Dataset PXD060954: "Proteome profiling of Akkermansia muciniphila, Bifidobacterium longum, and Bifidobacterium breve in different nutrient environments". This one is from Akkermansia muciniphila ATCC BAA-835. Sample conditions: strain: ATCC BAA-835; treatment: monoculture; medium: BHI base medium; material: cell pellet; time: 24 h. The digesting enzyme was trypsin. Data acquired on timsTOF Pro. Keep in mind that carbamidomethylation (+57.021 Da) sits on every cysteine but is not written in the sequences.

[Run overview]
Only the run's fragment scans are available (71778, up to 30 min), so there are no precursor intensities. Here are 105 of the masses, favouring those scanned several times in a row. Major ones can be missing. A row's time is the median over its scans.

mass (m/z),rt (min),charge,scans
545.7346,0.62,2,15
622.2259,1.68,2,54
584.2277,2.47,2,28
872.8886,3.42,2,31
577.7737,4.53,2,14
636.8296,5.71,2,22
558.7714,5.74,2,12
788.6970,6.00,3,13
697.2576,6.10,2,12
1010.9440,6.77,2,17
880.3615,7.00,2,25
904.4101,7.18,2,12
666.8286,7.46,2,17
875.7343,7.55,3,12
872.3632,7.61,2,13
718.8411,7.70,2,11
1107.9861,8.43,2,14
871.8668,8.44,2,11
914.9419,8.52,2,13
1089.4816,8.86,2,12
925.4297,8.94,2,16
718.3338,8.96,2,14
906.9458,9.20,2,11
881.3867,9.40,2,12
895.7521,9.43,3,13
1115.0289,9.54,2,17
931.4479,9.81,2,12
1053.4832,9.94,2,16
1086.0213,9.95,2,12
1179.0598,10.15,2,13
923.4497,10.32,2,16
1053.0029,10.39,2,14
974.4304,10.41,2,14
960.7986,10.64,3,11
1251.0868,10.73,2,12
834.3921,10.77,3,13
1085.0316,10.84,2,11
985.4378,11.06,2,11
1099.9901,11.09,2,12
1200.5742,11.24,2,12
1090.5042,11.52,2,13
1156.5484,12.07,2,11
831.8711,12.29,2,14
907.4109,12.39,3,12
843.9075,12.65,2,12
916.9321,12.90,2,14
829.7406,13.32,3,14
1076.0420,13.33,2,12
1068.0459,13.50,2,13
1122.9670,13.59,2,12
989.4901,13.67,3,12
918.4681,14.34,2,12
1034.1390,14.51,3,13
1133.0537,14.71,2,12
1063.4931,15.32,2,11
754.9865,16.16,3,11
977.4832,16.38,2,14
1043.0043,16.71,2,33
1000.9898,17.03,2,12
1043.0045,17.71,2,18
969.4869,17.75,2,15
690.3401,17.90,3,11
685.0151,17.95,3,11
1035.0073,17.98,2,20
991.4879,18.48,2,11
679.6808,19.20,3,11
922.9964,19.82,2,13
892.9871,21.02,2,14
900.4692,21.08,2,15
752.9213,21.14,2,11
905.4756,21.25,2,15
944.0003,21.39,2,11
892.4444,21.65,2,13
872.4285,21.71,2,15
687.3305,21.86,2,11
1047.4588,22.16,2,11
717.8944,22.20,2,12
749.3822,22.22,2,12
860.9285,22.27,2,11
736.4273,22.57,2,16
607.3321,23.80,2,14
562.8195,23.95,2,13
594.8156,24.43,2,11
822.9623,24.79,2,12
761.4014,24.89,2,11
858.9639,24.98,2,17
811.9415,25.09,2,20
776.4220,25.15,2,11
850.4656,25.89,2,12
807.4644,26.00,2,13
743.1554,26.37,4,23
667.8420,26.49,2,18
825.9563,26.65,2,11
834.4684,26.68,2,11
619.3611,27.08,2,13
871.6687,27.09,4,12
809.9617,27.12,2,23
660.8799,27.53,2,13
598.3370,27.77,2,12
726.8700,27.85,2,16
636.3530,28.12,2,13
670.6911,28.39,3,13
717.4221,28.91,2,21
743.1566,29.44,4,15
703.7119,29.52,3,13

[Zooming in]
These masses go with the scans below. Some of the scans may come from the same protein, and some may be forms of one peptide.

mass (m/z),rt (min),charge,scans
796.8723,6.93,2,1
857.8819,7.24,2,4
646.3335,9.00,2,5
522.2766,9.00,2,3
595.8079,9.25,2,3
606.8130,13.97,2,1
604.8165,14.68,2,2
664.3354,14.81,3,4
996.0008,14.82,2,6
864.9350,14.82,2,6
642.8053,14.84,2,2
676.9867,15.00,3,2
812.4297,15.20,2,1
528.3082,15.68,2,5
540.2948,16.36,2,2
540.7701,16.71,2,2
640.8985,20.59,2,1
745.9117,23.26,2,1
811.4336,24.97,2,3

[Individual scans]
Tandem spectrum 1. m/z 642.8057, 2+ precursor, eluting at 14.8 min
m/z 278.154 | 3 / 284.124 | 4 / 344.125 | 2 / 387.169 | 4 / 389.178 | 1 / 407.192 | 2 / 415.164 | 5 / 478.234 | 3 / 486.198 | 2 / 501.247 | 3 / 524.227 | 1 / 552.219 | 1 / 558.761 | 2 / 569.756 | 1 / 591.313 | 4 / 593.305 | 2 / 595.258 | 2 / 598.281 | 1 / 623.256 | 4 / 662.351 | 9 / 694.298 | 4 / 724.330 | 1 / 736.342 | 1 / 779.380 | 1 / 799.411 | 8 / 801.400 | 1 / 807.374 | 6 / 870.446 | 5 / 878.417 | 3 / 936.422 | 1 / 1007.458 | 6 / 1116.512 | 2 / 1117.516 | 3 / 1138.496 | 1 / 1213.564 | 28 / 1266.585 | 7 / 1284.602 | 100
Candidate: APDMAHAIAEMK (almost certain, 99%)
Annotation:
m/z 278.154 | 3 = y2 / 284.124 | 4 = b3 / 344.125 | 2 = int(PDM) / 387.169 | 4 = a4 / 389.178 | 1 = y3-H2O / 407.192 | 2 = y3 / 415.164 | 5 = b4 / 478.234 | 3 = y4 / 486.198 | 2 = b5 / 501.247 | 3 = y9²⁺ / 524.227 | 1 = unassigned / 552.219 | 1 = int(PDMAH) / 558.761 | 2 = y10²⁺ / 569.756 | 1 = b11²⁺ / 591.313 | 4 = y5 / 593.305 | 2 = unassigned / 595.258 | 2 = unassigned / 598.281 | 1 = y11-H2O²⁺ / 623.256 | 4 = b6 / 662.351 | 9 = y6 / 694.298 | 4 = b7 / 724.330 | 1 = unassigned / 736.342 | 1 = unassigned / 779.380 | 1 = a8 / 799.411 | 8 = y7 / 801.400 | 1 = unassigned / 807.374 | 6 = b8 / 870.446 | 5 = y8 / 878.417 | 3 = b9 / 936.422 | 1 = unassigned / 1007.458 | 6 = b10 / 1116.512 | 2 = y10 / 1117.516 | 3 = unassigned / 1138.496 | 1 = b11 / 1213.564 | 28 = y11 / 1266.585 | 7 = unassigned / 1284.602 | 100 = precursor

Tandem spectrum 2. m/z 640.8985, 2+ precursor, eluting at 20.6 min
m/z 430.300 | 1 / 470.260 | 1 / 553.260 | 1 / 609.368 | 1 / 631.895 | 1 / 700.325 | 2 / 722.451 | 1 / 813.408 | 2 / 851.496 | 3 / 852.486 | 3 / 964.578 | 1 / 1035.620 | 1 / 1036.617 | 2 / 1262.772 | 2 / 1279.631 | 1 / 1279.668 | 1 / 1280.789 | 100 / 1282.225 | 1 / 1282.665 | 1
Candidate: RPELLLELAVK (highly likely, 90%)
Annotation:
m/z 430.300 | 1 = y4 / 470.260 | 1 = unassigned / 553.260 | 1 = unassigned / 609.368 | 1 = b5 / 631.895 | 1 = precursor-H2O²⁺ / 700.325 | 2 = unassigned / 722.451 | 1 = b6 / 813.408 | 2 = unassigned / 851.496 | 3 = b7 / 852.486 | 3 = unassigned / 964.578 | 1 = b8 / 1035.620 | 1 = b9 / 1036.617 | 2 = unassigned / 1262.772 | 2 = unassigned / 1279.631 | 1 = unassigned / 1279.668 | 1 = unassigned / 1280.789 | 100 = precursor / 1282.225 | 1 = unassigned / 1282.665 | 1 = unassigned
Likely interfering peptide: LGADLLFEYNK [z=2] - 470.260 (b5), 553.260 (y4), 700.325 (y5), 813.408 (y6)

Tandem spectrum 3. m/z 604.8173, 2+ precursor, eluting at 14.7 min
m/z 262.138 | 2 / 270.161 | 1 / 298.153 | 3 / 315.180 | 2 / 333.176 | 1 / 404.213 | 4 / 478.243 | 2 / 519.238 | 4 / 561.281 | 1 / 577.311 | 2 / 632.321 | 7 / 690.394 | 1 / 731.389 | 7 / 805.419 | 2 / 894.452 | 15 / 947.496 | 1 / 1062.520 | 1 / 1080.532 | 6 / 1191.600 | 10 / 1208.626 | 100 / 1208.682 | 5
Candidate: KWYVIDAADK (almost certain, 99%)
Annotation:
m/z 262.138 | 2 = y2 / 270.161 | 1 = unassigned / 298.153 | 3 = b2-NH3 / 315.180 | 2 = b2 / 333.176 | 1 = y3 / 404.213 | 4 = y4 / 478.243 | 2 = b3 / 519.238 | 4 = y5 / 561.281 | 1 = unassigned / 577.311 | 2 = b4 / 632.321 | 7 = y6 / 690.394 | 1 = b5 / 731.389 | 7 = y7 / 805.419 | 2 = b6 / 894.452 | 15 = y8 / 947.496 | 1 = b8 / 1062.520 | 1 = b9 / 1080.532 | 6 = y9 / 1191.600 | 10 = unassigned / 1208.626 | 100 = precursor / 1208.682 | 5 = unassigned

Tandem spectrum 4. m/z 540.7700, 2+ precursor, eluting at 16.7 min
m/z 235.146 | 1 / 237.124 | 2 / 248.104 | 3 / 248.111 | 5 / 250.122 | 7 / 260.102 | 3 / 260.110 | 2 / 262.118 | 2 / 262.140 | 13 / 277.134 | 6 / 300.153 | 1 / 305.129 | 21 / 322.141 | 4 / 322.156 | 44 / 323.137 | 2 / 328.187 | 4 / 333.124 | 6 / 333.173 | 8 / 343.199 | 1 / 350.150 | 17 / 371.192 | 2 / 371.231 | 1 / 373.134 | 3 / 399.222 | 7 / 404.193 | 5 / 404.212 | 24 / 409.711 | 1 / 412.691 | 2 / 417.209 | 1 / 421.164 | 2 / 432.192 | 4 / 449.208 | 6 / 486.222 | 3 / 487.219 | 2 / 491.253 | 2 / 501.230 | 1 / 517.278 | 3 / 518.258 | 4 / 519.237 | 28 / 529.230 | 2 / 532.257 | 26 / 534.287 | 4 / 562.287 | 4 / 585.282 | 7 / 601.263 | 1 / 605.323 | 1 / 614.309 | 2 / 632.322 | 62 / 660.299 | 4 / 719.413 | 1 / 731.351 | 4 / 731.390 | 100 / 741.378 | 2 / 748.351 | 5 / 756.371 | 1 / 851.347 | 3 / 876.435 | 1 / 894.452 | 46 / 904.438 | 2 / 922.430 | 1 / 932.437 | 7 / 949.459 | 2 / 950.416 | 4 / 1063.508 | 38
Compared with scan 3, the neutral mass is about 128.09 Da lighter. Shared peaks include scan 3's y2, y3, y4, y5, y6, y7 and y8. Shifted by that mass: that scan's b3 to 350.150 (b2 here).
Candidate: WYVIDAADK (almost certain, 99%)
Annotation:
m/z 235.146 | 1 = unassigned / 237.124 | 2 = unassigned / 248.104 | 3 = unassigned / 248.111 | 5 = unassigned / 250.122 | 7 = unassigned / 260.102 | 3 = unassigned / 260.110 | 2 = unassigned / 262.118 | 2 = unassigned / 262.140 | 13 = y2 / 277.134 | 6 = unassigned / 300.153 | 1 = int(IDA) / 305.129 | 21 = unassigned / 322.141 | 4 = unassigned / 322.156 | 44 = a2 / 323.137 | 2 = unassigned / 328.187 | 4 = int(VID) / 333.124 | 6 = unassigned / 333.173 | 8 = y3 / 343.199 | 1 = unassigned / 350.150 | 17 = b2 / 371.192 | 2 = int(IDAA) / 371.231 | 1 = unassigned / 373.134 | 3 = int(DAAD) / 399.222 | 7 = int(VIDA) / 404.193 | 5 = unassigned / 404.212 | 24 = y4 / 409.711 | 1 = unassigned / 412.691 | 2 = unassigned / 417.209 | 1 = unassigned / 421.164 | 2 = unassigned / 432.192 | 4 = unassigned / 449.208 | 6 = unassigned / 486.222 | 3 = unassigned / 487.219 | 2 = unassigned / 491.253 | 2 = unassigned / 501.230 | 1 = y5-H2O / 517.278 | 3 = unassigned / 518.258 | 4 = unassigned / 519.237 | 28 = y5 / 529.230 | 2 = unassigned / 532.257 | 26 = precursor-NH3²⁺ / 534.287 | 4 = unassigned / 562.287 | 4 = unassigned / 585.282 | 7 = unassigned / 601.263 | 1 = unassigned / 605.323 | 1 = unassigned / 614.309 | 2 = y6-H2O / 632.322 | 62 = y6 / 660.299 | 4 = unassigned / 719.413 | 1 = unassigned / 731.351 | 4 = unassigned / 731.390 | 100 = y7 / 741.378 | 2 = unassigned / 748.351 | 5 = unassigned / 756.371 | 1 = unassigned / 851.347 | 3 = unassigned / 876.435 | 1 = y8-H2O / 894.452 | 46 = y8 / 904.438 | 2 = unassigned / 922.430 | 1 = unassigned / 932.437 | 7 = unassigned / 949.459 | 2 = unassigned / 950.416 | 4 = unassigned / 1063.508 | 38 = unassigned

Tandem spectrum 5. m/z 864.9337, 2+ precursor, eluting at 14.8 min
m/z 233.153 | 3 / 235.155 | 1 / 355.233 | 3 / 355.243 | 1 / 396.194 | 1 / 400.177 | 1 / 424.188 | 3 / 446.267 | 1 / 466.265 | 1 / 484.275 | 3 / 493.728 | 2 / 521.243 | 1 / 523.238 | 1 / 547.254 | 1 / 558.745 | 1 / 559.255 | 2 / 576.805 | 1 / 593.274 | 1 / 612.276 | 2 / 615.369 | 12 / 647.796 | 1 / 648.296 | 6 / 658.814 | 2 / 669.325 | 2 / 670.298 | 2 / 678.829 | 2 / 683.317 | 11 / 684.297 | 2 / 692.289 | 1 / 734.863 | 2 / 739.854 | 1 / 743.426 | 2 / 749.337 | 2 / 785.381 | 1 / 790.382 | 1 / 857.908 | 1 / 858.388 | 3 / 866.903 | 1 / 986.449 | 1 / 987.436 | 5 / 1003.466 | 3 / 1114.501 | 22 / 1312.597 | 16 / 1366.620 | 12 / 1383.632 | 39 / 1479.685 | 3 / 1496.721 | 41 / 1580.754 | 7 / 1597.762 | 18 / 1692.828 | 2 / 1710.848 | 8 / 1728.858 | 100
Candidate: AGASHPHEAQQPTAITL (almost certain, 99%)
Annotation:
m/z 233.153 | 3 = y2 / 235.155 | 1 = unassigned / 355.233 | 3 = unassigned / 355.243 | 1 = unassigned / 396.194 | 1 = unassigned / 400.177 | 1 = unassigned / 424.188 | 3 = b5 / 446.267 | 1 = unassigned / 466.265 | 1 = unassigned / 484.275 | 3 = int(PTAIT) / 493.728 | 2 = b10²⁺ / 521.243 | 1 = b6 / 523.238 | 1 = unassigned / 547.254 | 1 = unassigned / 558.745 | 1 = unassigned / 559.255 | 2 = unassigned / 576.805 | 1 = unassigned / 593.274 | 1 = unassigned / 612.276 | 2 = unassigned / 615.369 | 12 = y6 / 647.796 | 1 = b13-H2O²⁺ / 648.296 | 6 = b13-NH3²⁺ / 658.814 | 2 = unassigned / 669.325 | 2 = unassigned / 670.298 | 2 = unassigned / 678.829 | 2 = unassigned / 683.317 | 11 = b14-H2O²⁺ / 684.297 | 2 = unassigned / 692.289 | 1 = unassigned / 734.863 | 2 = unassigned / 739.854 | 1 = b15-H2O²⁺ / 743.426 | 2 = y7 / 749.337 | 2 = unassigned / 785.381 | 1 = unassigned / 790.382 | 1 = b16-H2O²⁺ / 857.908 | 1 = unassigned / 858.388 | 3 = b9 / 866.903 | 1 = unassigned / 986.449 | 1 = b10 / 987.436 | 5 = unassigned / 1003.466 | 3 = unassigned / 1114.501 | 22 = b11 / 1312.597 | 16 = b13 / 1366.620 | 12 = b14-NH3 / 1383.632 | 39 = b14 / 1479.685 | 3 = b15-NH3 / 1496.721 | 41 = b15 / 1580.754 | 7 = b16-NH3 / 1597.762 | 18 = b16 / 1692.828 | 2 = unassigned / 1710.848 | 8 = unassigned / 1728.858 | 100 = precursor

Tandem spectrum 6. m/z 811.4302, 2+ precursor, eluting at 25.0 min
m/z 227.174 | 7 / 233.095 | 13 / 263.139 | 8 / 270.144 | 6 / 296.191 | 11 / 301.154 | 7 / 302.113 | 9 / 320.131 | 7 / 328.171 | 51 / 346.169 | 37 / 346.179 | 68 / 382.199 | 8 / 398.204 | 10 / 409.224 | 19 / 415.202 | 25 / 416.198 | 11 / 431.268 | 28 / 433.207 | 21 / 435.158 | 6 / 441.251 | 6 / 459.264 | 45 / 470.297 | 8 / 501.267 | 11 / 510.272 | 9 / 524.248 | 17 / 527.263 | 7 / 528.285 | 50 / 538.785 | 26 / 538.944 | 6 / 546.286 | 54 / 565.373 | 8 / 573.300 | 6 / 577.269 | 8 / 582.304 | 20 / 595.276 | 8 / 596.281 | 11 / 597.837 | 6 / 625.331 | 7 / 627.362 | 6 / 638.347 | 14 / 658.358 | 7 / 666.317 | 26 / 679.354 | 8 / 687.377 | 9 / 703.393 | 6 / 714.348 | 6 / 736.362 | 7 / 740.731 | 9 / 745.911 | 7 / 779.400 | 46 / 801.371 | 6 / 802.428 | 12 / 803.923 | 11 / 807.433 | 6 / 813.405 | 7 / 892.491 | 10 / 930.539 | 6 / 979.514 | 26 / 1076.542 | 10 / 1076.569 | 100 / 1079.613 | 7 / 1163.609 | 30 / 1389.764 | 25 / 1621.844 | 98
Candidate: MTIISPSLLAADFSR (almost certain, 99%)
Annotation:
m/z 227.174 | 7 = int(II) / 233.095 | 13 = b2 / 263.139 | 8 = unassigned / 270.144 | 6 = unassigned / 296.191 | 11 = unassigned / 301.154 | 7 = unassigned / 302.113 | 9 = unassigned / 320.131 | 7 = unassigned / 328.171 | 51 = b3-H2O / 346.169 | 37 = unassigned / 346.179 | 68 = b3 / 382.199 | 8 = unassigned / 398.204 | 10 = unassigned / 409.224 | 19 = y3 / 415.202 | 25 = unassigned / 416.198 | 11 = unassigned / 431.268 | 28 = a4 / 433.207 | 21 = unassigned / 435.158 | 6 = unassigned / 441.251 | 6 = b4-H2O / 459.264 | 45 = b4 / 470.297 | 8 = unassigned / 501.267 | 11 = unassigned / 510.272 | 9 = unassigned / 524.248 | 17 = y4 / 527.263 | 7 = unassigned / 528.285 | 50 = b5-H2O / 538.785 | 26 = y10²⁺ / 538.944 | 6 = unassigned / 546.286 | 54 = b5 / 565.373 | 8 = unassigned / 573.300 | 6 = y11-H2O²⁺ / 577.269 | 8 = y5-H2O / 582.304 | 20 = y11²⁺ / 595.276 | 8 = y5 / 596.281 | 11 = unassigned / 597.837 | 6 = unassigned / 625.331 | 7 = b6-H2O / 627.362 | 6 = unassigned / 638.347 | 14 = unassigned / 658.358 | 7 = unassigned / 666.317 | 26 = y6 / 679.354 | 8 = unassigned / 687.377 | 9 = unassigned / 703.393 | 6 = unassigned / 714.348 | 6 = unassigned / 736.362 | 7 = unassigned / 740.731 | 9 = unassigned / 745.911 | 7 = y14²⁺ / 779.400 | 46 = y7 / 801.371 | 6 = unassigned / 802.428 | 12 = precursor-H2O²⁺ / 803.923 | 11 = unassigned / 807.433 | 6 = unassigned / 813.405 | 7 = unassigned / 892.491 | 10 = y8 / 930.539 | 6 = unassigned / 979.514 | 26 = y9 / 1076.542 | 10 = unassigned / 1076.569 | 100 = y10 / 1079.613 | 7 = unassigned / 1163.609 | 30 = y11 / 1389.764 | 25 = y13 / 1621.844 | 98 = unassigned

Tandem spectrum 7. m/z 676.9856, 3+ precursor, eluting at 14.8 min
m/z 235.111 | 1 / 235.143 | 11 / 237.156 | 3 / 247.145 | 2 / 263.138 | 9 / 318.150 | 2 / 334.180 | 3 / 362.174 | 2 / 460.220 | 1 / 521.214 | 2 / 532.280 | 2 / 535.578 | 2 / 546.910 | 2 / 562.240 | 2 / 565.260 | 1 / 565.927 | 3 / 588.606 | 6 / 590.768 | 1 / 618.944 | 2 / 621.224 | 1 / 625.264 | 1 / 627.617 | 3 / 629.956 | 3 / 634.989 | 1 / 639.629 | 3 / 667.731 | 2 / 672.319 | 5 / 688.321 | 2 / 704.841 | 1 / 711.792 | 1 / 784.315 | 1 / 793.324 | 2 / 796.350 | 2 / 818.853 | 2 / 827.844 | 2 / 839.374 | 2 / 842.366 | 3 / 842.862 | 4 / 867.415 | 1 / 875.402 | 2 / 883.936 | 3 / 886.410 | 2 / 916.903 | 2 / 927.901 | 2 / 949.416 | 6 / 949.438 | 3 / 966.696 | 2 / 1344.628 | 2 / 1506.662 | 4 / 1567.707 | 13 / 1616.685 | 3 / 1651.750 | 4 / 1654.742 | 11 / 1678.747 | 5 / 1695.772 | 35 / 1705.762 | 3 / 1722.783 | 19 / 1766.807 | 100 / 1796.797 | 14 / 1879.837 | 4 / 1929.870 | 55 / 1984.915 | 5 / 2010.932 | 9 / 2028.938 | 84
Candidate: VYAGASHPHEAQQPTAITL plus a calcium ion in place of two protons (+37.947 Da), site not determined (about even, 40%)
Annotation:
m/z 235.111 | 1 = unassigned / 235.143 | 11 = a2 / 237.156 | 3 = unassigned / 247.145 | 2 = unassigned / 263.138 | 9 = b2 / 318.150 | 2 = unassigned / 334.180 | 3 = b3 / 362.174 | 2 = unassigned / 460.220 | 1 = unassigned / 521.214 | 2 = unassigned / 532.280 | 2 = unassigned / 535.578 | 2 = unassigned / 546.910 | 2 = unassigned / 562.240 | 2 = unassigned / 565.260 | 1 = unassigned / 565.927 | 3 = y16³⁺ / 588.606 | 6 = unassigned / 590.768 | 1 = unassigned / 618.944 | 2 = unassigned / 621.224 | 1 = unassigned / 625.264 | 1 = unassigned / 627.617 | 3 = unassigned / 629.956 | 3 = unassigned / 634.989 | 1 = unassigned / 639.629 | 3 = unassigned / 667.731 | 2 = unassigned / 672.319 | 5 = y12²⁺ / 688.321 | 2 = unassigned / 704.841 | 1 = unassigned / 711.792 | 1 = unassigned / 784.315 | 1 = unassigned / 793.324 | 2 = unassigned / 796.350 | 2 = unassigned / 818.853 | 2 = unassigned / 827.844 | 2 = unassigned / 839.374 | 2 = y16-H2O²⁺ / 842.366 | 3 = b16²⁺ / 842.862 | 4 = b16²⁺ iso1 / 867.415 | 1 = unassigned / 875.402 | 2 = y17-NH3²⁺ / 883.936 | 3 = unassigned / 886.410 | 2 = unassigned / 916.903 | 2 = unassigned / 927.901 | 2 = unassigned / 949.416 | 6 = unassigned / 949.438 | 3 = b18²⁺ / 966.696 | 2 = unassigned / 1344.628 | 2 = unassigned / 1506.662 | 4 = unassigned / 1567.707 | 13 = y14 / 1616.685 | 3 = unassigned / 1651.750 | 4 = unassigned / 1654.742 | 11 = unassigned / 1678.747 | 5 = y16-NH3 / 1695.772 | 35 = y16 / 1705.762 | 3 = unassigned / 1722.783 | 19 = unassigned / 1766.807 | 100 = y17 / 1796.797 | 14 = b17 / 1879.837 | 4 = b18-H2O / 1929.870 | 55 = y18 / 1984.915 | 5 = unassigned / 2010.932 | 9 = unassigned / 2028.938 | 84 = precursor

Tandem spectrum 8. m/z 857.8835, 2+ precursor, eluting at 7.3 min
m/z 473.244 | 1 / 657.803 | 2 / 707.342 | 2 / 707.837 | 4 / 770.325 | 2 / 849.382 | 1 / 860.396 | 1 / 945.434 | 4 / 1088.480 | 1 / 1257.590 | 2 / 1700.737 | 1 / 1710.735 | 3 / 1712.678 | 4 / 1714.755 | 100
Candidate: unidentified

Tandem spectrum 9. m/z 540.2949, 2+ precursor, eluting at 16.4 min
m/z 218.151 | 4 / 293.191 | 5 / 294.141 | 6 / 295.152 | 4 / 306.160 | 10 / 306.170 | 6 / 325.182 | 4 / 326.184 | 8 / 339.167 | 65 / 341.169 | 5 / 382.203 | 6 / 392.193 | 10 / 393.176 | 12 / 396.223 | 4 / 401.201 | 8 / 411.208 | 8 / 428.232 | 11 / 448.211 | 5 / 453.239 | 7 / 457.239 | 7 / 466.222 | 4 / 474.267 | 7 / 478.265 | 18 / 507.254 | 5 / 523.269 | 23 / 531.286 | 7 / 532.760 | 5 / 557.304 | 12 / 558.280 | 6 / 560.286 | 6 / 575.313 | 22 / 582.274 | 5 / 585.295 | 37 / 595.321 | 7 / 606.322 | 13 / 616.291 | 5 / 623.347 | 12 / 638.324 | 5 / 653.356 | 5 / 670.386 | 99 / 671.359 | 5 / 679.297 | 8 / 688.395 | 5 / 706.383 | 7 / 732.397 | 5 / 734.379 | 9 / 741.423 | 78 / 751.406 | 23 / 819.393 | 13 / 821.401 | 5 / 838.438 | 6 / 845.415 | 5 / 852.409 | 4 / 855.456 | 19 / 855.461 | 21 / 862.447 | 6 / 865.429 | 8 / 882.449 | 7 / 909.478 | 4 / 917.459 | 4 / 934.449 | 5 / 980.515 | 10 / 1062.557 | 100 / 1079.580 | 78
Candidate: VAVEAANILR with an aluminium ion in place of three protons (+23.958 Da); the site is not settled (less likely, 30%)
Annotation:
m/z 218.151 | 4 = unassigned / 293.191 | 5 = unassigned / 294.141 | 6 = unassigned / 295.152 | 4 = unassigned / 306.160 | 10 = unassigned / 306.170 | 6 = unassigned / 325.182 | 4 = unassigned / 326.184 | 8 = unassigned / 339.167 | 65 = unassigned / 341.169 | 5 = unassigned / 382.203 | 6 = unassigned / 392.193 | 10 = unassigned / 393.176 | 12 = unassigned / 396.223 | 4 = unassigned / 401.201 | 8 = unassigned / 411.208 | 8 = unassigned / 428.232 | 11 = unassigned / 448.211 | 5 = unassigned / 453.239 | 7 = unassigned / 457.239 | 7 = unassigned / 466.222 | 4 = unassigned / 474.267 | 7 = unassigned / 478.265 | 18 = unassigned / 507.254 | 5 = unassigned / 523.269 | 23 = unassigned / 531.286 | 7 = precursor-H2O²⁺ / 532.760 | 5 = unassigned / 557.304 | 12 = unassigned / 558.280 | 6 = unassigned / 560.286 | 6 = unassigned / 575.313 | 22 = unassigned / 582.274 | 5 = unassigned / 585.295 | 37 = unassigned / 595.321 | 7 = unassigned / 606.322 | 13 = unassigned / 616.291 | 5 = unassigned / 623.347 | 12 = unassigned / 638.324 | 5 = unassigned / 653.356 | 5 = unassigned / 670.386 | 99 = unassigned / 671.359 | 5 = unassigned / 679.297 | 8 = b7 / 688.395 | 5 = unassigned / 706.383 | 7 = unassigned / 732.397 | 5 = unassigned / 734.379 | 9 = unassigned / 741.423 | 78 = unassigned / 751.406 | 23 = unassigned / 819.393 | 13 = unassigned / 821.401 | 5 = unassigned / 838.438 | 6 = unassigned / 845.415 | 5 = unassigned / 852.409 | 4 = unassigned / 855.456 | 19 = unassigned / 855.461 | 21 = unassigned / 862.447 | 6 = unassigned / 865.429 | 8 = unassigned / 882.449 | 7 = unassigned / 909.478 | 4 = y8 / 917.459 | 4 = unassigned / 934.449 | 5 = unassigned / 980.515 | 10 = y9 / 1062.557 | 100 = unassigned / 1079.580 | 78 = precursor

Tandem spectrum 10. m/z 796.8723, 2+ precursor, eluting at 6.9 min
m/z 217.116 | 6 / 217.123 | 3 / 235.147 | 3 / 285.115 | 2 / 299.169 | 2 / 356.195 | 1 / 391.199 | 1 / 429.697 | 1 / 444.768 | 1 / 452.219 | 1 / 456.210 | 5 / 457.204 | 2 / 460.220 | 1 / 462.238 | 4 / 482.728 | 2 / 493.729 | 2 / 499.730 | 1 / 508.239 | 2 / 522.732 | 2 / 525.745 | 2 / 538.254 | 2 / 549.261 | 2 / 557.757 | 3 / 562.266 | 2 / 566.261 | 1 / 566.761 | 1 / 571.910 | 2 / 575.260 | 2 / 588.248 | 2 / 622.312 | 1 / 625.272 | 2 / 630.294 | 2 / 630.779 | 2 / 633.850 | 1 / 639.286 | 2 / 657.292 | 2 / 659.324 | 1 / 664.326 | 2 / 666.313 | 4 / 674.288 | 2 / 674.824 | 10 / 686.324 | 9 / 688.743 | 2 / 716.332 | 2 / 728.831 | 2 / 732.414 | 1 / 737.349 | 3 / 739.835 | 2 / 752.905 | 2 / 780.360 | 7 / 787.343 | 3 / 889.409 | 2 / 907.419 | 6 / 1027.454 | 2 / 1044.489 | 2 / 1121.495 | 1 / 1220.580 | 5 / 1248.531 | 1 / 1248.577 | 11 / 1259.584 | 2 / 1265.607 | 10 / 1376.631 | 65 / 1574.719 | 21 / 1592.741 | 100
Candidate: VYAGASHPHEAQQPT (almost certain, 99%)
Annotation:
m/z 217.116 | 6 = y2 / 217.123 | 3 = unassigned / 235.147 | 3 = a2 / 285.115 | 2 = unassigned / 299.169 | 2 = unassigned / 356.195 | 1 = unassigned / 391.199 | 1 = b4 / 429.697 | 1 = unassigned / 444.768 | 1 = unassigned / 452.219 | 1 = unassigned / 456.210 | 5 = y4-NH3 / 457.204 | 2 = int(EAQQ) / 460.220 | 1 = unassigned / 462.238 | 4 = b5 / 482.728 | 2 = unassigned / 493.729 | 2 = unassigned / 499.730 | 1 = unassigned / 508.239 | 2 = unassigned / 522.732 | 2 = unassigned / 525.745 | 2 = unassigned / 538.254 | 2 = unassigned / 549.261 | 2 = b6 / 557.757 | 3 = y10-NH3²⁺ / 562.266 | 2 = unassigned / 566.261 | 1 = y10²⁺ / 566.761 | 1 = y10²⁺ iso1 / 571.910 | 2 = unassigned / 575.260 | 2 = unassigned / 588.248 | 2 = unassigned / 622.312 | 1 = unassigned / 625.272 | 2 = unassigned / 630.294 | 2 = y12²⁺ / 630.779 | 2 = unassigned / 633.850 | 1 = unassigned / 639.286 | 2 = unassigned / 657.292 | 2 = y13-NH3²⁺ / 659.324 | 1 = unassigned / 664.326 | 2 = unassigned / 666.313 | 4 = unassigned / 674.288 | 2 = unassigned / 674.824 | 10 = unassigned / 686.324 | 9 = b7 / 688.743 | 2 = unassigned / 716.332 | 2 = unassigned / 728.831 | 2 = b14-NH3²⁺ / 732.414 | 1 = unassigned / 737.349 | 3 = b14²⁺ / 739.835 | 2 = unassigned / 752.905 | 2 = unassigned / 780.360 | 7 = unassigned / 787.343 | 3 = unassigned / 889.409 | 2 = y8-H2O / 907.419 | 6 = y8 / 1027.454 | 2 = y9-NH3 / 1044.489 | 2 = y9 / 1121.495 | 1 = unassigned / 1220.580 | 5 = a12 / 1248.531 | 1 = unassigned / 1248.577 | 11 = b12 / 1259.584 | 2 = y12 / 1265.607 | 10 = unassigned / 1376.631 | 65 = b13 / 1574.719 | 21 = unassigned / 1592.741 | 100 = precursor

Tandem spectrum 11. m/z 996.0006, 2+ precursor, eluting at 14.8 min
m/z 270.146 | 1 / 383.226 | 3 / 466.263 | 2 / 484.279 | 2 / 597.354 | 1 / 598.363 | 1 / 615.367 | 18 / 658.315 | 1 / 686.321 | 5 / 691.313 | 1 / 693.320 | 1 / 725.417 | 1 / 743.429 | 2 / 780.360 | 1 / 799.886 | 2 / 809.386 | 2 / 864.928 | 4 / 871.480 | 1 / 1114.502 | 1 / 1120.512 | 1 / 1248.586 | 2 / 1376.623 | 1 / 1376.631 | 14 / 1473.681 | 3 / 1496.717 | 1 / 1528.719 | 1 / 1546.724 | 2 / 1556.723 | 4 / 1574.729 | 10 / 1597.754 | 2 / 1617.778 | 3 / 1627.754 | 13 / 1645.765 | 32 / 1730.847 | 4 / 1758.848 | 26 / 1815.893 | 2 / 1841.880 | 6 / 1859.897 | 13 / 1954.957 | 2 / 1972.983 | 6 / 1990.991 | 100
Compared with scan 5, this peptide measures about 262.13 Da heavier. The peaks in common include that scan's y6 and y7. Moved by the same mass: scan 5's b5 to 686.321 (b7 here), b9 to 1120.512 (b11 here), b11 to 1376.631 (b13 here), b13 to 1574.729 (b15 here), b14 to 1645.765 (b16 here).
Candidate: VYAGASHPHEAQQPTAITL (almost certain, 99%)
Annotation:
m/z 270.146 | 1 = int(PTA) / 383.226 | 3 = int(PTAI) / 466.263 | 2 = unassigned / 484.279 | 2 = unassigned / 597.354 | 1 = y6-H2O / 598.363 | 1 = unassigned / 615.367 | 18 = y6 / 658.315 | 1 = unassigned / 686.321 | 5 = b7 / 691.313 | 1 = int(PHEAQQ) / 693.320 | 1 = unassigned / 725.417 | 1 = y7-H2O / 743.429 | 2 = y7 / 780.360 | 1 = unassigned / 799.886 | 2 = unassigned / 809.386 | 2 = unassigned / 864.928 | 4 = y17²⁺ / 871.480 | 1 = y8 / 1114.502 | 1 = unassigned / 1120.512 | 1 = b11 / 1248.586 | 2 = unassigned / 1376.623 | 1 = unassigned / 1376.631 | 14 = b13 / 1473.681 | 3 = b14 / 1496.717 | 1 = unassigned / 1528.719 | 1 = unassigned / 1546.724 | 2 = a15 / 1556.723 | 4 = b15-H2O / 1574.729 | 10 = b15 / 1597.754 | 2 = unassigned / 1617.778 | 3 = a16 / 1627.754 | 13 = b16-H2O / 1645.765 | 32 = b16 / 1730.847 | 4 = a17 / 1758.848 | 26 = b17 / 1815.893 | 2 = unassigned / 1841.880 | 6 = b18-H2O / 1859.897 | 13 = b18 / 1954.957 | 2 = unassigned / 1972.983 | 6 = unassigned / 1990.991 | 100 = precursor

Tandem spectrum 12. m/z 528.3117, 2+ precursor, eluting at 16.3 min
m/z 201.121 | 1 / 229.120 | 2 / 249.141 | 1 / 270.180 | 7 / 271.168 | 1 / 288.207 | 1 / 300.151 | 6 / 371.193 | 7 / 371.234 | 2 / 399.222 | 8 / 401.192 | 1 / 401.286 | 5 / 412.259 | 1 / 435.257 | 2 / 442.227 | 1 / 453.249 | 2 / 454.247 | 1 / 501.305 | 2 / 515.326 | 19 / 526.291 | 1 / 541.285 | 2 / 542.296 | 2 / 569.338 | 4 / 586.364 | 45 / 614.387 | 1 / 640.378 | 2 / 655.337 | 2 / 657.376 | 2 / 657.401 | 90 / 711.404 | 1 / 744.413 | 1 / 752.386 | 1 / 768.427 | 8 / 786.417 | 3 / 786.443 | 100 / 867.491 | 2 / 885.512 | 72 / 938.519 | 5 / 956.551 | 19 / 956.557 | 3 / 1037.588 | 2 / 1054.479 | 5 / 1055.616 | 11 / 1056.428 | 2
Candidate: VAVEAANILR (almost certain, 99%)
Annotation:
m/z 201.121 | 1 = unassigned / 229.120 | 2 = unassigned / 249.141 | 1 = unassigned / 270.180 | 7 = b3 / 271.168 | 1 = unassigned / 288.207 | 1 = unassigned / 300.151 | 6 = int(AVE) / 371.193 | 7 = int(AVEA) / 371.234 | 2 = unassigned / 399.222 | 8 = b4 / 401.192 | 1 = unassigned / 401.286 | 5 = y3 / 412.259 | 1 = unassigned / 435.257 | 2 = unassigned / 442.227 | 1 = unassigned / 453.249 | 2 = unassigned / 454.247 | 1 = unassigned / 501.305 | 2 = unassigned / 515.326 | 19 = y4 / 526.291 | 1 = unassigned / 541.285 | 2 = unassigned / 542.296 | 2 = unassigned / 569.338 | 4 = y5-NH3 / 586.364 | 45 = y5 / 614.387 | 1 = unassigned / 640.378 | 2 = y6-NH3 / 655.337 | 2 = b7 / 657.376 | 2 = unassigned / 657.401 | 90 = y6 / 711.404 | 1 = unassigned / 744.413 | 1 = unassigned / 752.386 | 1 = unassigned / 768.427 | 8 = b8 / 786.417 | 3 = unassigned / 786.443 | 100 = y7 / 867.491 | 2 = unassigned / 885.512 | 72 = y8 / 938.519 | 5 = unassigned / 956.551 | 19 = y9 / 956.557 | 3 = unassigned / 1037.588 | 2 = unassigned / 1054.479 | 5 = unassigned / 1055.616 | 11 = precursor / 1056.428 | 2 = unassigned

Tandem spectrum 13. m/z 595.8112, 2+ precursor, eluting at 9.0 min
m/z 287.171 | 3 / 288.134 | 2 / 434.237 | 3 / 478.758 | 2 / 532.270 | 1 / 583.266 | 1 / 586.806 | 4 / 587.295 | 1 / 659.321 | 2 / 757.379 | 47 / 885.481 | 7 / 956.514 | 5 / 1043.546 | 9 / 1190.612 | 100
Candidate: FSAKPQEVER (almost certain, 99%)
Annotation:
m/z 287.171 | 3 = int(SAK) / 288.134 | 2 = b3-H2O / 434.237 | 3 = b4 / 478.758 | 2 = y8²⁺ / 532.270 | 1 = y4 / 583.266 | 1 = int(PQEVE) / 586.806 | 4 = precursor-H2O²⁺ / 587.295 | 1 = precursor-NH3²⁺ / 659.321 | 2 = unassigned / 757.379 | 47 = y6 / 885.481 | 7 = y7 / 956.514 | 5 = y8 / 1043.546 | 9 = y9 / 1190.612 | 100 = precursor

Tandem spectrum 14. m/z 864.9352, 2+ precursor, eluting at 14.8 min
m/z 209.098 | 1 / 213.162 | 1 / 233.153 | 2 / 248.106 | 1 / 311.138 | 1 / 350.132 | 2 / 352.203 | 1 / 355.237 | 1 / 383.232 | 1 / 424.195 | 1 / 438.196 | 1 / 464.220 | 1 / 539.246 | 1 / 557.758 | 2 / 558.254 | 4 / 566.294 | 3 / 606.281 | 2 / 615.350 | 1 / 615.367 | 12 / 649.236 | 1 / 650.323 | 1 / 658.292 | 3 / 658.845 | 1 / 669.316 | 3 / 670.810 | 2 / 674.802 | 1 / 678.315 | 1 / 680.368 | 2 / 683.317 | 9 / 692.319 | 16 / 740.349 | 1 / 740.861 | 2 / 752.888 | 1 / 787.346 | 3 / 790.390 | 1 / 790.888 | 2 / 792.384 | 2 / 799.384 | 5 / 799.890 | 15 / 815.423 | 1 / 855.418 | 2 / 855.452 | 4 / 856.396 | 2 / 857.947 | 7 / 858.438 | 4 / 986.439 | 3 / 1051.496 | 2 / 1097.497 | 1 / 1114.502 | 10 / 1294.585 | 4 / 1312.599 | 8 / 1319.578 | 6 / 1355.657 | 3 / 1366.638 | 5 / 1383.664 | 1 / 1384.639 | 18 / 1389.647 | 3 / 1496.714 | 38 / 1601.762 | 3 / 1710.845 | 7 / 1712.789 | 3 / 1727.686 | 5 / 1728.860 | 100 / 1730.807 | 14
The same precursor as scan 5 and at about the same time. The peaks in common include that scan's b5, b10, b11, b13, b15, y2 and y6.
Candidate: AGASHPHEAQQPTAITL (almost certain, 99%)
Annotation:
m/z 209.098 | 1 = unassigned / 213.162 | 1 = unassigned / 233.153 | 2 = y2 / 248.106 | 1 = unassigned / 311.138 | 1 = unassigned / 350.132 | 2 = unassigned / 352.203 | 1 = unassigned / 355.237 | 1 = unassigned / 383.232 | 1 = unassigned / 424.195 | 1 = b5 / 438.196 | 1 = unassigned / 464.220 | 1 = unassigned / 539.246 | 1 = unassigned / 557.758 | 2 = b11²⁺ / 558.254 | 4 = unassigned / 566.294 | 3 = unassigned / 606.281 | 2 = b12²⁺ / 615.350 | 1 = unassigned / 615.367 | 12 = y6 / 649.236 | 1 = unassigned / 650.323 | 1 = unassigned / 658.292 | 3 = unassigned / 658.845 | 1 = unassigned / 669.316 | 3 = unassigned / 670.810 | 2 = unassigned / 674.802 | 1 = unassigned / 678.315 | 1 = unassigned / 680.368 | 2 = unassigned / 683.317 | 9 = b14-H2O²⁺ / 692.319 | 16 = b14²⁺ / 740.349 | 1 = b15-NH3²⁺ / 740.861 | 2 = unassigned / 752.888 | 1 = unassigned / 787.346 | 3 = b8 / 790.390 | 1 = b16-H2O²⁺ / 790.888 | 2 = b16-NH3²⁺ / 792.384 | 2 = y15-NH3²⁺ / 799.384 | 5 = b16²⁺ / 799.890 | 15 = unassigned / 815.423 | 1 = unassigned / 855.418 | 2 = unassigned / 855.452 | 4 = unassigned / 856.396 | 2 = unassigned / 857.947 | 7 = unassigned / 858.438 | 4 = unassigned / 986.439 | 3 = b10 / 1051.496 | 2 = unassigned / 1097.497 | 1 = b11-NH3 / 1114.502 | 10 = b11 / 1294.585 | 4 = b13-H2O / 1312.599 | 8 = b13 / 1319.578 | 6 = unassigned / 1355.657 | 3 = unassigned / 1366.638 | 5 = b14-NH3 / 1383.664 | 1 = b14 / 1384.639 | 18 = unassigned / 1389.647 | 3 = unassigned / 1496.714 | 38 = b15 / 1601.762 | 3 = unassigned / 1710.845 | 7 = unassigned / 1712.789 | 3 = unassigned / 1727.686 | 5 = unassigned / 1728.860 | 100 = precursor / 1730.807 | 14 = unassigned

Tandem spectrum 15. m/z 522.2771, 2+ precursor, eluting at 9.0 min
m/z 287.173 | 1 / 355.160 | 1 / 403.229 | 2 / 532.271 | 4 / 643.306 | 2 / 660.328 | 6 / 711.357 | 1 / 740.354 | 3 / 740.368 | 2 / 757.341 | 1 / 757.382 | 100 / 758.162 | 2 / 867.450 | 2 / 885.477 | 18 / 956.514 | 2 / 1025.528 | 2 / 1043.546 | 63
Compared with scan 13, this peptide measures about 147.07 Da lighter. The peaks in common include scan 13's y4, y6, y7 and y8. Moved by the same mass: scan 13's b4 to 287.173 (b3 here).
Candidate: SAKPQEVER (almost certain, 99%)
Annotation:
m/z 287.173 | 1 = b3 / 355.160 | 1 = int(PQE) / 403.229 | 2 = y3 / 532.271 | 4 = y4 / 643.306 | 2 = y5-NH3 / 660.328 | 6 = y5 / 711.357 | 1 = unassigned / 740.354 | 3 = y6-NH3 / 740.368 | 2 = unassigned / 757.341 | 1 = unassigned / 757.382 | 100 = y6 / 758.162 | 2 = unassigned / 867.450 | 2 = unassigned / 885.477 | 18 = y7 / 956.514 | 2 = y8 / 1025.528 | 2 = unassigned / 1043.546 | 63 = precursor

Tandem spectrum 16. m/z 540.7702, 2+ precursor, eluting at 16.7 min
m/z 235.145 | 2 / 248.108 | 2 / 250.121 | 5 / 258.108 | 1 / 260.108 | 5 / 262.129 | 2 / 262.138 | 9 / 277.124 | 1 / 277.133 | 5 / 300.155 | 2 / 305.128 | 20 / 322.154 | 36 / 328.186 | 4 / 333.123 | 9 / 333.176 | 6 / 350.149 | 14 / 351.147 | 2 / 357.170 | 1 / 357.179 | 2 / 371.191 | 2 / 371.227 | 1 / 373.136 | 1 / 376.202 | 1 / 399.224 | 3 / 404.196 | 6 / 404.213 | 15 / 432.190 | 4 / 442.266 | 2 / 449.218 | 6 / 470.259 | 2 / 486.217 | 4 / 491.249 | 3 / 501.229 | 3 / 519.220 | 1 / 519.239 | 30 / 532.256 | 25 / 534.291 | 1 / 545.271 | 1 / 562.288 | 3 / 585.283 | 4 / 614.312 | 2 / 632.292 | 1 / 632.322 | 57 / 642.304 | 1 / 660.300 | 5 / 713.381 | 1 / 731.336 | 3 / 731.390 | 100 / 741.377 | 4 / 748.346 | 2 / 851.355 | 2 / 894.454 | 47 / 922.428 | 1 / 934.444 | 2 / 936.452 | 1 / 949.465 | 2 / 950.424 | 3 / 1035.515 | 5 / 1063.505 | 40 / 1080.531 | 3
The same precursor as scan 4 and at about the same time. The peaks in common include that scan's b2, y2, y3, y4, y5, y6, y7 and y8.
Candidate: WYVIDAADK (almost certain, 99%)
Annotation:
m/z 235.145 | 2 = unassigned / 248.108 | 2 = unassigned / 250.121 | 5 = unassigned / 258.108 | 1 = int(DAA) / 260.108 | 5 = unassigned / 262.129 | 2 = unassigned / 262.138 | 9 = y2 / 277.124 | 1 = unassigned / 277.133 | 5 = unassigned / 300.155 | 2 = int(IDA) / 305.128 | 20 = unassigned / 322.154 | 36 = a2 / 328.186 | 4 = int(VID) / 333.123 | 9 = unassigned / 333.176 | 6 = y3 / 350.149 | 14 = b2 / 351.147 | 2 = unassigned / 357.170 | 1 = unassigned / 357.179 | 2 = unassigned / 371.191 | 2 = int(IDAA) / 371.227 | 1 = unassigned / 373.136 | 1 = int(DAAD) / 376.202 | 1 = unassigned / 399.224 | 3 = int(VIDA) / 404.196 | 6 = unassigned / 404.213 | 15 = y4 / 432.190 | 4 = unassigned / 442.266 | 2 = unassigned / 449.218 | 6 = b3 / 470.259 | 2 = unassigned / 486.217 | 4 = unassigned / 491.249 | 3 = int(YVID) / 501.229 | 3 = y5-H2O / 519.220 | 1 = unassigned / 519.239 | 30 = y5 / 532.256 | 25 = precursor-NH3²⁺ / 534.291 | 1 = unassigned / 545.271 | 1 = unassigned / 562.288 | 3 = unassigned / 585.283 | 4 = unassigned / 614.312 | 2 = y6-H2O / 632.292 | 1 = unassigned / 632.322 | 57 = y6 / 642.304 | 1 = unassigned / 660.300 | 5 = unassigned / 713.381 | 1 = y7-H2O / 731.336 | 3 = unassigned / 731.390 | 100 = y7 / 741.377 | 4 = unassigned / 748.346 | 2 = unassigned / 851.355 | 2 = unassigned / 894.454 | 47 = y8 / 922.428 | 1 = unassigned / 934.444 | 2 = unassigned / 936.452 | 1 = unassigned / 949.465 | 2 = unassigned / 950.424 | 3 = unassigned / 1035.515 | 5 = unassigned / 1063.505 | 40 = unassigned / 1080.531 | 3 = precursor

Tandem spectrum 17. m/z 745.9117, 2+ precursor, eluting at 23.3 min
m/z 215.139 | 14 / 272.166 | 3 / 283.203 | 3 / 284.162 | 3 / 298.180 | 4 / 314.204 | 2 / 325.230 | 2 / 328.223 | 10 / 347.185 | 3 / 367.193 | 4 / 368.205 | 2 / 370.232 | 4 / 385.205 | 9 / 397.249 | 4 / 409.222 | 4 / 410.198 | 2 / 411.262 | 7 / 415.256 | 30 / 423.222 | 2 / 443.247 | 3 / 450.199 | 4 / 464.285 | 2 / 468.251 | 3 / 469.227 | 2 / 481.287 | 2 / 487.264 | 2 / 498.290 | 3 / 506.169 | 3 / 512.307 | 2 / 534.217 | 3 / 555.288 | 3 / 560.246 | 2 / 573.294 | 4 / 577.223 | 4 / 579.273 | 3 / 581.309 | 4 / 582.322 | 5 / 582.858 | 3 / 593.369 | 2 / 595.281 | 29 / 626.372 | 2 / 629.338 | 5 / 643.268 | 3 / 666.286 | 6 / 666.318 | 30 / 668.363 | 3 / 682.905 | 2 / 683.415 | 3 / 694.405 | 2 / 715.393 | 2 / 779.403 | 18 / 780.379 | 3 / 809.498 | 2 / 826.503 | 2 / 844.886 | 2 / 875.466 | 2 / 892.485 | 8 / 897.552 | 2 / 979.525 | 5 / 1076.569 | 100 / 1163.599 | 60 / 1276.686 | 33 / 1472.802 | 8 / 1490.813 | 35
Against scan 6, this peptide measures about 131.04 Da lighter. The peaks in common include scan 6's y3, y5, y6, y7, y8, y9, y10 and y11. Shifted by that mass: that scan's b3 to 215.139 (b2 here), b4 to 328.223 (b3 here), b5 to 415.256 (b4 here).
Candidate: TIISPSLLAADFSR (almost certain, 99%)
Annotation:
m/z 215.139 | 14 = b2 / 272.166 | 3 = unassigned / 283.203 | 3 = unassigned / 284.162 | 3 = unassigned / 298.180 | 4 = unassigned / 314.204 | 2 = unassigned / 325.230 | 2 = unassigned / 328.223 | 10 = b3 / 347.185 | 3 = unassigned / 367.193 | 4 = unassigned / 368.205 | 2 = unassigned / 370.232 | 4 = unassigned / 385.205 | 9 = int(ISPS) / 397.249 | 4 = b4-H2O / 409.222 | 4 = y3 / 410.198 | 2 = unassigned / 411.262 | 7 = int(IISP) / 415.256 | 30 = b4 / 423.222 | 2 = unassigned / 443.247 | 3 = unassigned / 450.199 | 4 = unassigned / 464.285 | 2 = unassigned / 468.251 | 3 = unassigned / 469.227 | 2 = unassigned / 481.287 | 2 = unassigned / 487.264 | 2 = unassigned / 498.290 | 3 = unassigned / 506.169 | 3 = unassigned / 512.307 | 2 = b5 / 534.217 | 3 = unassigned / 555.288 | 3 = unassigned / 560.246 | 2 = unassigned / 573.294 | 4 = y11-H2O²⁺ / 577.223 | 4 = unassigned / 579.273 | 3 = unassigned / 581.309 | 4 = unassigned / 582.322 | 5 = unassigned / 582.858 | 3 = unassigned / 593.369 | 2 = unassigned / 595.281 | 29 = y5 / 626.372 | 2 = unassigned / 629.338 | 5 = unassigned / 643.268 | 3 = unassigned / 666.286 | 6 = unassigned / 666.318 | 30 = y6 / 668.363 | 3 = unassigned / 682.905 | 2 = unassigned / 683.415 | 3 = unassigned / 694.405 | 2 = b7-H2O / 715.393 | 2 = unassigned / 779.403 | 18 = y7 / 780.379 | 3 = unassigned / 809.498 | 2 = unassigned / 826.503 | 2 = unassigned / 844.886 | 2 = unassigned / 875.466 | 2 = y8-NH3 / 892.485 | 8 = y8 / 897.552 | 2 = unassigned / 979.525 | 5 = y9 / 1076.569 | 100 = y10 / 1163.599 | 60 = y11 / 1276.686 | 33 = y12 / 1472.802 | 8 = unassigned / 1490.813 | 35 = precursor

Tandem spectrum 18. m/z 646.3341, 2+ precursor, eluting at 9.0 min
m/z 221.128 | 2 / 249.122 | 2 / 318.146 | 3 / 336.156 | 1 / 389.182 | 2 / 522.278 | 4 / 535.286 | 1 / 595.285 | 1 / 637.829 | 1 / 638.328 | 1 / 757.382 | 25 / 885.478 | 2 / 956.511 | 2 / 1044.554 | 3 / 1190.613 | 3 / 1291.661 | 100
Relative to scan 13, the neutral mass is about 101.05 Da heavier. The peaks in common include that scan's y6, y7 and y8. Moved by the same mass: that scan's b4 to 535.286 (b5 here).
Candidate: TFSAKPQEVER (almost certain, 99%)
Annotation:
m/z 221.128 | 2 = a2 / 249.122 | 2 = b2 / 318.146 | 3 = b3-H2O / 336.156 | 1 = b3 / 389.182 | 2 = b4-H2O / 522.278 | 4 = y9²⁺ / 535.286 | 1 = b5 / 595.285 | 1 = unassigned / 637.829 | 1 = precursor-NH3²⁺ / 638.328 | 1 = precursor-NH3²⁺ iso1 / 757.382 | 25 = y6 / 885.478 | 2 = y7 / 956.511 | 2 = y8 / 1044.554 | 3 = unassigned / 1190.613 | 3 = y10 / 1291.661 | 100 = precursor

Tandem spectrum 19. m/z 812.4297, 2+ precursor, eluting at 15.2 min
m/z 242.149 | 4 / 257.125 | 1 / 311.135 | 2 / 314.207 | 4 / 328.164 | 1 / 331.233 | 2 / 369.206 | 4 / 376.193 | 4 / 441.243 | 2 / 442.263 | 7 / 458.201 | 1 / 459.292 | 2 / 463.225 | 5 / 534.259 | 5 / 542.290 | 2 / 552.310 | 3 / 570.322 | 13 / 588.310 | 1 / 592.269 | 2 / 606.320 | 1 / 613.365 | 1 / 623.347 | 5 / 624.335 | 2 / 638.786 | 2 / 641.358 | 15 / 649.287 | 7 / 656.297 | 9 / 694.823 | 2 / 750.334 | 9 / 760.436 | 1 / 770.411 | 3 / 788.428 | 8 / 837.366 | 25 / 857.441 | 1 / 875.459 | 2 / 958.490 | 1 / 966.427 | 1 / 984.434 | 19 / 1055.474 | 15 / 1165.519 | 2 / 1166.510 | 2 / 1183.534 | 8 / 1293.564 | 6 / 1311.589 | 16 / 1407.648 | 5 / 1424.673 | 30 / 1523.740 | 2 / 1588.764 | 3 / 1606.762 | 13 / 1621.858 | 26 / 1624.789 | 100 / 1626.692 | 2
Candidate: not identified
A peptide near this m/z would explain some peaks: TVLQQAFSTDASSNR [z=2] - 314.207 (b3), 376.193 (y3), 442.263 (b4), 463.225 (y4), 534.259 (y5), 570.322 (b5), 641.358 (b6), 649.287 (y6), 750.334 (y7), 788.428 (b7), 837.366 (y8), 875.459 (b8), 984.434 (y9), 1055.474 (y10), 1183.534 (y11), 1311.589 (y12), 1424.673 (y13), 1523.740 (y14)

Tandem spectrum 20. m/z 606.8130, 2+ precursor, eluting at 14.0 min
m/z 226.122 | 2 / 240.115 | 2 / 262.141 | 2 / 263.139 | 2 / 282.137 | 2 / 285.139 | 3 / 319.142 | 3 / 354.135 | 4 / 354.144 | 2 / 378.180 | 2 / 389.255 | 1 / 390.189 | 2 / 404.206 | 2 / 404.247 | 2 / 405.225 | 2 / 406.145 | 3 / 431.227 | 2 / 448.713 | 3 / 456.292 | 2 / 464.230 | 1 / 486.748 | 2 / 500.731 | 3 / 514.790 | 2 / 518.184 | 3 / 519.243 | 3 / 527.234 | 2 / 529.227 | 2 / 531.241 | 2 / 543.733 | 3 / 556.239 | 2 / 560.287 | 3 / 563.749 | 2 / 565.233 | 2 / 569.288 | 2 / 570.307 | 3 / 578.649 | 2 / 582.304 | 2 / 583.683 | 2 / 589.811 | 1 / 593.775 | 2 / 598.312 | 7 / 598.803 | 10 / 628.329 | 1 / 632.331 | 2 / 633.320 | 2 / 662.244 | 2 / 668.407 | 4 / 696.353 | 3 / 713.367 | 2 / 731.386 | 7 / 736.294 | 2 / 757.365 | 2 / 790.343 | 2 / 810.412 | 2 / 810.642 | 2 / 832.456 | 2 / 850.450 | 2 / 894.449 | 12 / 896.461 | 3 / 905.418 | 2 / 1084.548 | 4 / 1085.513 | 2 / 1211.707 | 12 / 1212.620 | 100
Candidate: KW(kyn)YVIDAADK (less likely, 30%)
Annotation:
m/z 226.122 | 2 = unassigned / 240.115 | 2 = unassigned / 262.141 | 2 = y2 / 263.139 | 2 = unassigned / 282.137 | 2 = unassigned / 285.139 | 3 = unassigned / 319.142 | 3 = unassigned / 354.135 | 4 = unassigned / 354.144 | 2 = unassigned / 378.180 | 2 = unassigned / 389.255 | 1 = unassigned / 390.189 | 2 = unassigned / 404.206 | 2 = y4 / 404.247 | 2 = unassigned / 405.225 | 2 = unassigned / 406.145 | 3 = unassigned / 431.227 | 2 = unassigned / 448.713 | 3 = unassigned / 456.292 | 2 = unassigned / 464.230 | 1 = b3-H2O / 486.748 | 2 = unassigned / 500.731 | 3 = unassigned / 514.790 | 2 = unassigned / 518.184 | 3 = unassigned / 519.243 | 3 = y5 / 527.234 | 2 = unassigned / 529.227 | 2 = unassigned / 531.241 | 2 = unassigned / 543.733 | 3 = unassigned / 556.239 | 2 = unassigned / 560.287 | 3 = unassigned / 563.749 | 2 = unassigned / 565.233 | 2 = unassigned / 569.288 | 2 = unassigned / 570.307 | 3 = unassigned / 578.649 | 2 = unassigned / 582.304 | 2 = unassigned / 583.683 | 2 = unassigned / 589.811 | 1 = unassigned / 593.775 | 2 = unassigned / 598.312 | 7 = precursor-NH3²⁺ / 598.803 | 10 = unassigned / 628.329 | 1 = unassigned / 632.331 | 2 = y6 / 633.320 | 2 = unassigned / 662.244 | 2 = unassigned / 668.407 | 4 = unassigned / 696.353 | 3 = unassigned / 713.367 | 2 = unassigned / 731.386 | 7 = y7 / 736.294 | 2 = unassigned / 757.365 | 2 = unassigned / 790.343 | 2 = unassigned / 810.412 | 2 = unassigned / 810.642 | 2 = unassigned / 832.456 | 2 = unassigned / 850.450 | 2 = unassigned / 894.449 | 12 = y8 / 896.461 | 3 = unassigned / 905.418 | 2 = unassigned / 1084.548 | 4 = y9 / 1085.513 | 2 = unassigned / 1211.707 | 12 = unassigned / 1212.620 | 100 = unassigned

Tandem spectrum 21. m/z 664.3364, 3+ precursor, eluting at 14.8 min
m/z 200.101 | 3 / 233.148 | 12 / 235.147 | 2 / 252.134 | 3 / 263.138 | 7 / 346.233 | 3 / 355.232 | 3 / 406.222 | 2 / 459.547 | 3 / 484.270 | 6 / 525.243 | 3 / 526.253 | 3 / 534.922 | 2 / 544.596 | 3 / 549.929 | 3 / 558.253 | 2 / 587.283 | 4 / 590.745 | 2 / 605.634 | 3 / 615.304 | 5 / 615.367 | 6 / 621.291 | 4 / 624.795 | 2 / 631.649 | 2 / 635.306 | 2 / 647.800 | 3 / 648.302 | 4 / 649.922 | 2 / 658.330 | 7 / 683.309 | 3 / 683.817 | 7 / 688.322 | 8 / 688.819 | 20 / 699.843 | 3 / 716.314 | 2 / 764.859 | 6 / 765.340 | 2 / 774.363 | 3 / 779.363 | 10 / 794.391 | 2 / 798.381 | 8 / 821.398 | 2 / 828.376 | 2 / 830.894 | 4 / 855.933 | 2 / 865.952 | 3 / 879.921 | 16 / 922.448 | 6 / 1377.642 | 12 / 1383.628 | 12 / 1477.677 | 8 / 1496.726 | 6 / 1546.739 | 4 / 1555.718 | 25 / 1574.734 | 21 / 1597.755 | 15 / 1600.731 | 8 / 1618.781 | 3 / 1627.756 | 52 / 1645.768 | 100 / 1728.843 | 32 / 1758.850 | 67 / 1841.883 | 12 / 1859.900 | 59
Same neutral mass as scan 11, in a different charge state and at about the same time. Shared peaks include that scan's b15, b16, b17, b18 and y6.
Candidate: VYAGASHPHEAQQPTAITL (highly likely, 90%)
Annotation:
m/z 200.101 | 3 = int(AQ) / 233.148 | 12 = y2 / 235.147 | 2 = a2 / 252.134 | 3 = unassigned / 263.138 | 7 = b2 / 346.233 | 3 = y3 / 355.232 | 3 = unassigned / 406.222 | 2 = unassigned / 459.547 | 3 = unassigned / 484.270 | 6 = unassigned / 525.243 | 3 = b10²⁺ / 526.253 | 3 = unassigned / 534.922 | 2 = unassigned / 544.596 | 3 = unassigned / 549.929 | 3 = unassigned / 558.253 | 2 = unassigned / 587.283 | 4 = unassigned / 590.745 | 2 = unassigned / 605.634 | 3 = unassigned / 615.304 | 5 = unassigned / 615.367 | 6 = y6 / 621.291 | 4 = unassigned / 624.795 | 2 = b12²⁺ / 631.649 | 2 = unassigned / 635.306 | 2 = unassigned / 647.800 | 3 = unassigned / 648.302 | 4 = unassigned / 649.922 | 2 = unassigned / 658.330 | 7 = precursor-H2O³⁺ / 683.309 | 3 = unassigned / 683.817 | 7 = unassigned / 688.322 | 8 = unassigned / 688.819 | 20 = b13²⁺ / 699.843 | 3 = unassigned / 716.314 | 2 = unassigned / 764.859 | 6 = unassigned / 765.340 | 2 = unassigned / 774.363 | 3 = unassigned / 779.363 | 10 = b15-NH3²⁺ / 794.391 | 2 = unassigned / 798.381 | 8 = unassigned / 821.398 | 2 = unassigned / 828.376 | 2 = unassigned / 830.894 | 4 = unassigned / 855.933 | 2 = y17-H2O²⁺ / 865.952 | 3 = unassigned / 879.921 | 16 = b17²⁺ / 922.448 | 6 = unassigned / 1377.642 | 12 = unassigned / 1383.628 | 12 = unassigned / 1477.677 | 8 = unassigned / 1496.726 | 6 = unassigned / 1546.739 | 4 = a15 / 1555.718 | 25 = unassigned / 1574.734 | 21 = b15 / 1597.755 | 15 = unassigned / 1600.731 | 8 = unassigned / 1618.781 | 3 = unassigned / 1627.756 | 52 = b16-H2O / 1645.768 | 100 = b16 / 1728.843 | 32 = unassigned / 1758.850 | 67 = b17 / 1841.883 | 12 = b18-H2O / 1859.900 | 59 = b18

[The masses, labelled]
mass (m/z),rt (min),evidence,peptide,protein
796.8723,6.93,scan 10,VYAGASHPHEAQQPT,rplM
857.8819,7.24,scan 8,no label,-
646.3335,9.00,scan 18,TFSAKPQEVER,rplM
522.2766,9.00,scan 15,SAKPQEVER,rplM
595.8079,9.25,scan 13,FSAKPQEVER,rplM
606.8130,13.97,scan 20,KW(kyn)YVIDAADK (only a guess),"rplM, if the peptide is right"
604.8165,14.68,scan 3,KWYVIDAADK,rplM
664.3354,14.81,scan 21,VYAGASHPHEAQQPTAITL,rplM
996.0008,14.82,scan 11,VYAGASHPHEAQQPTAITL,rplM
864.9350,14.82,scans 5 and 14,AGASHPHEAQQPTAITL,rplM
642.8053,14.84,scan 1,APDMAHAIAEMK,rpe
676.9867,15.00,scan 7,VYAGASHPHEAQQPTAITL + a calcium ion in place of two protons (+37.947 Da) (site open) (only a guess),"rplM, if the peptide is right"
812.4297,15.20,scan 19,no label,-
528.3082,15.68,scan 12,VAVEAANILR,rplM
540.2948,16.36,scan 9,"VAVEAANILR, carrying an aluminium ion in place of three protons (+23.958 Da) at an undetermined site (only a guess)","rplM, if the peptide is right"
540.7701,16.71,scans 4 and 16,WYVIDAADK,rplM
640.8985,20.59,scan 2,RPELLLELAVK,rplM
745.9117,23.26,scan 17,TIISPSLLAADFSR,rpe
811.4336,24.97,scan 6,MTIISPSLLAADFSR,rpe

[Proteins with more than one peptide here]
- Scans 1, 6 and 17: 3 peptides of Ribulose-phosphate 3-epimerase (rpe, B2UM28). These scans cover residues 1-15 and 206-217 of its 217 residues.
- Scans 2, 3, 4, 5, 10, 11, 12, 13, 14, 15, 16, 18 and 21: 10 peptides of Large ribosomal subunit protein uL13 (rplM, B2URH4). These scans cover residues 3-23, 28-37, 96-106 and 124-142 of its 142 residues. Scans 7, 9 and 20 may belong here too.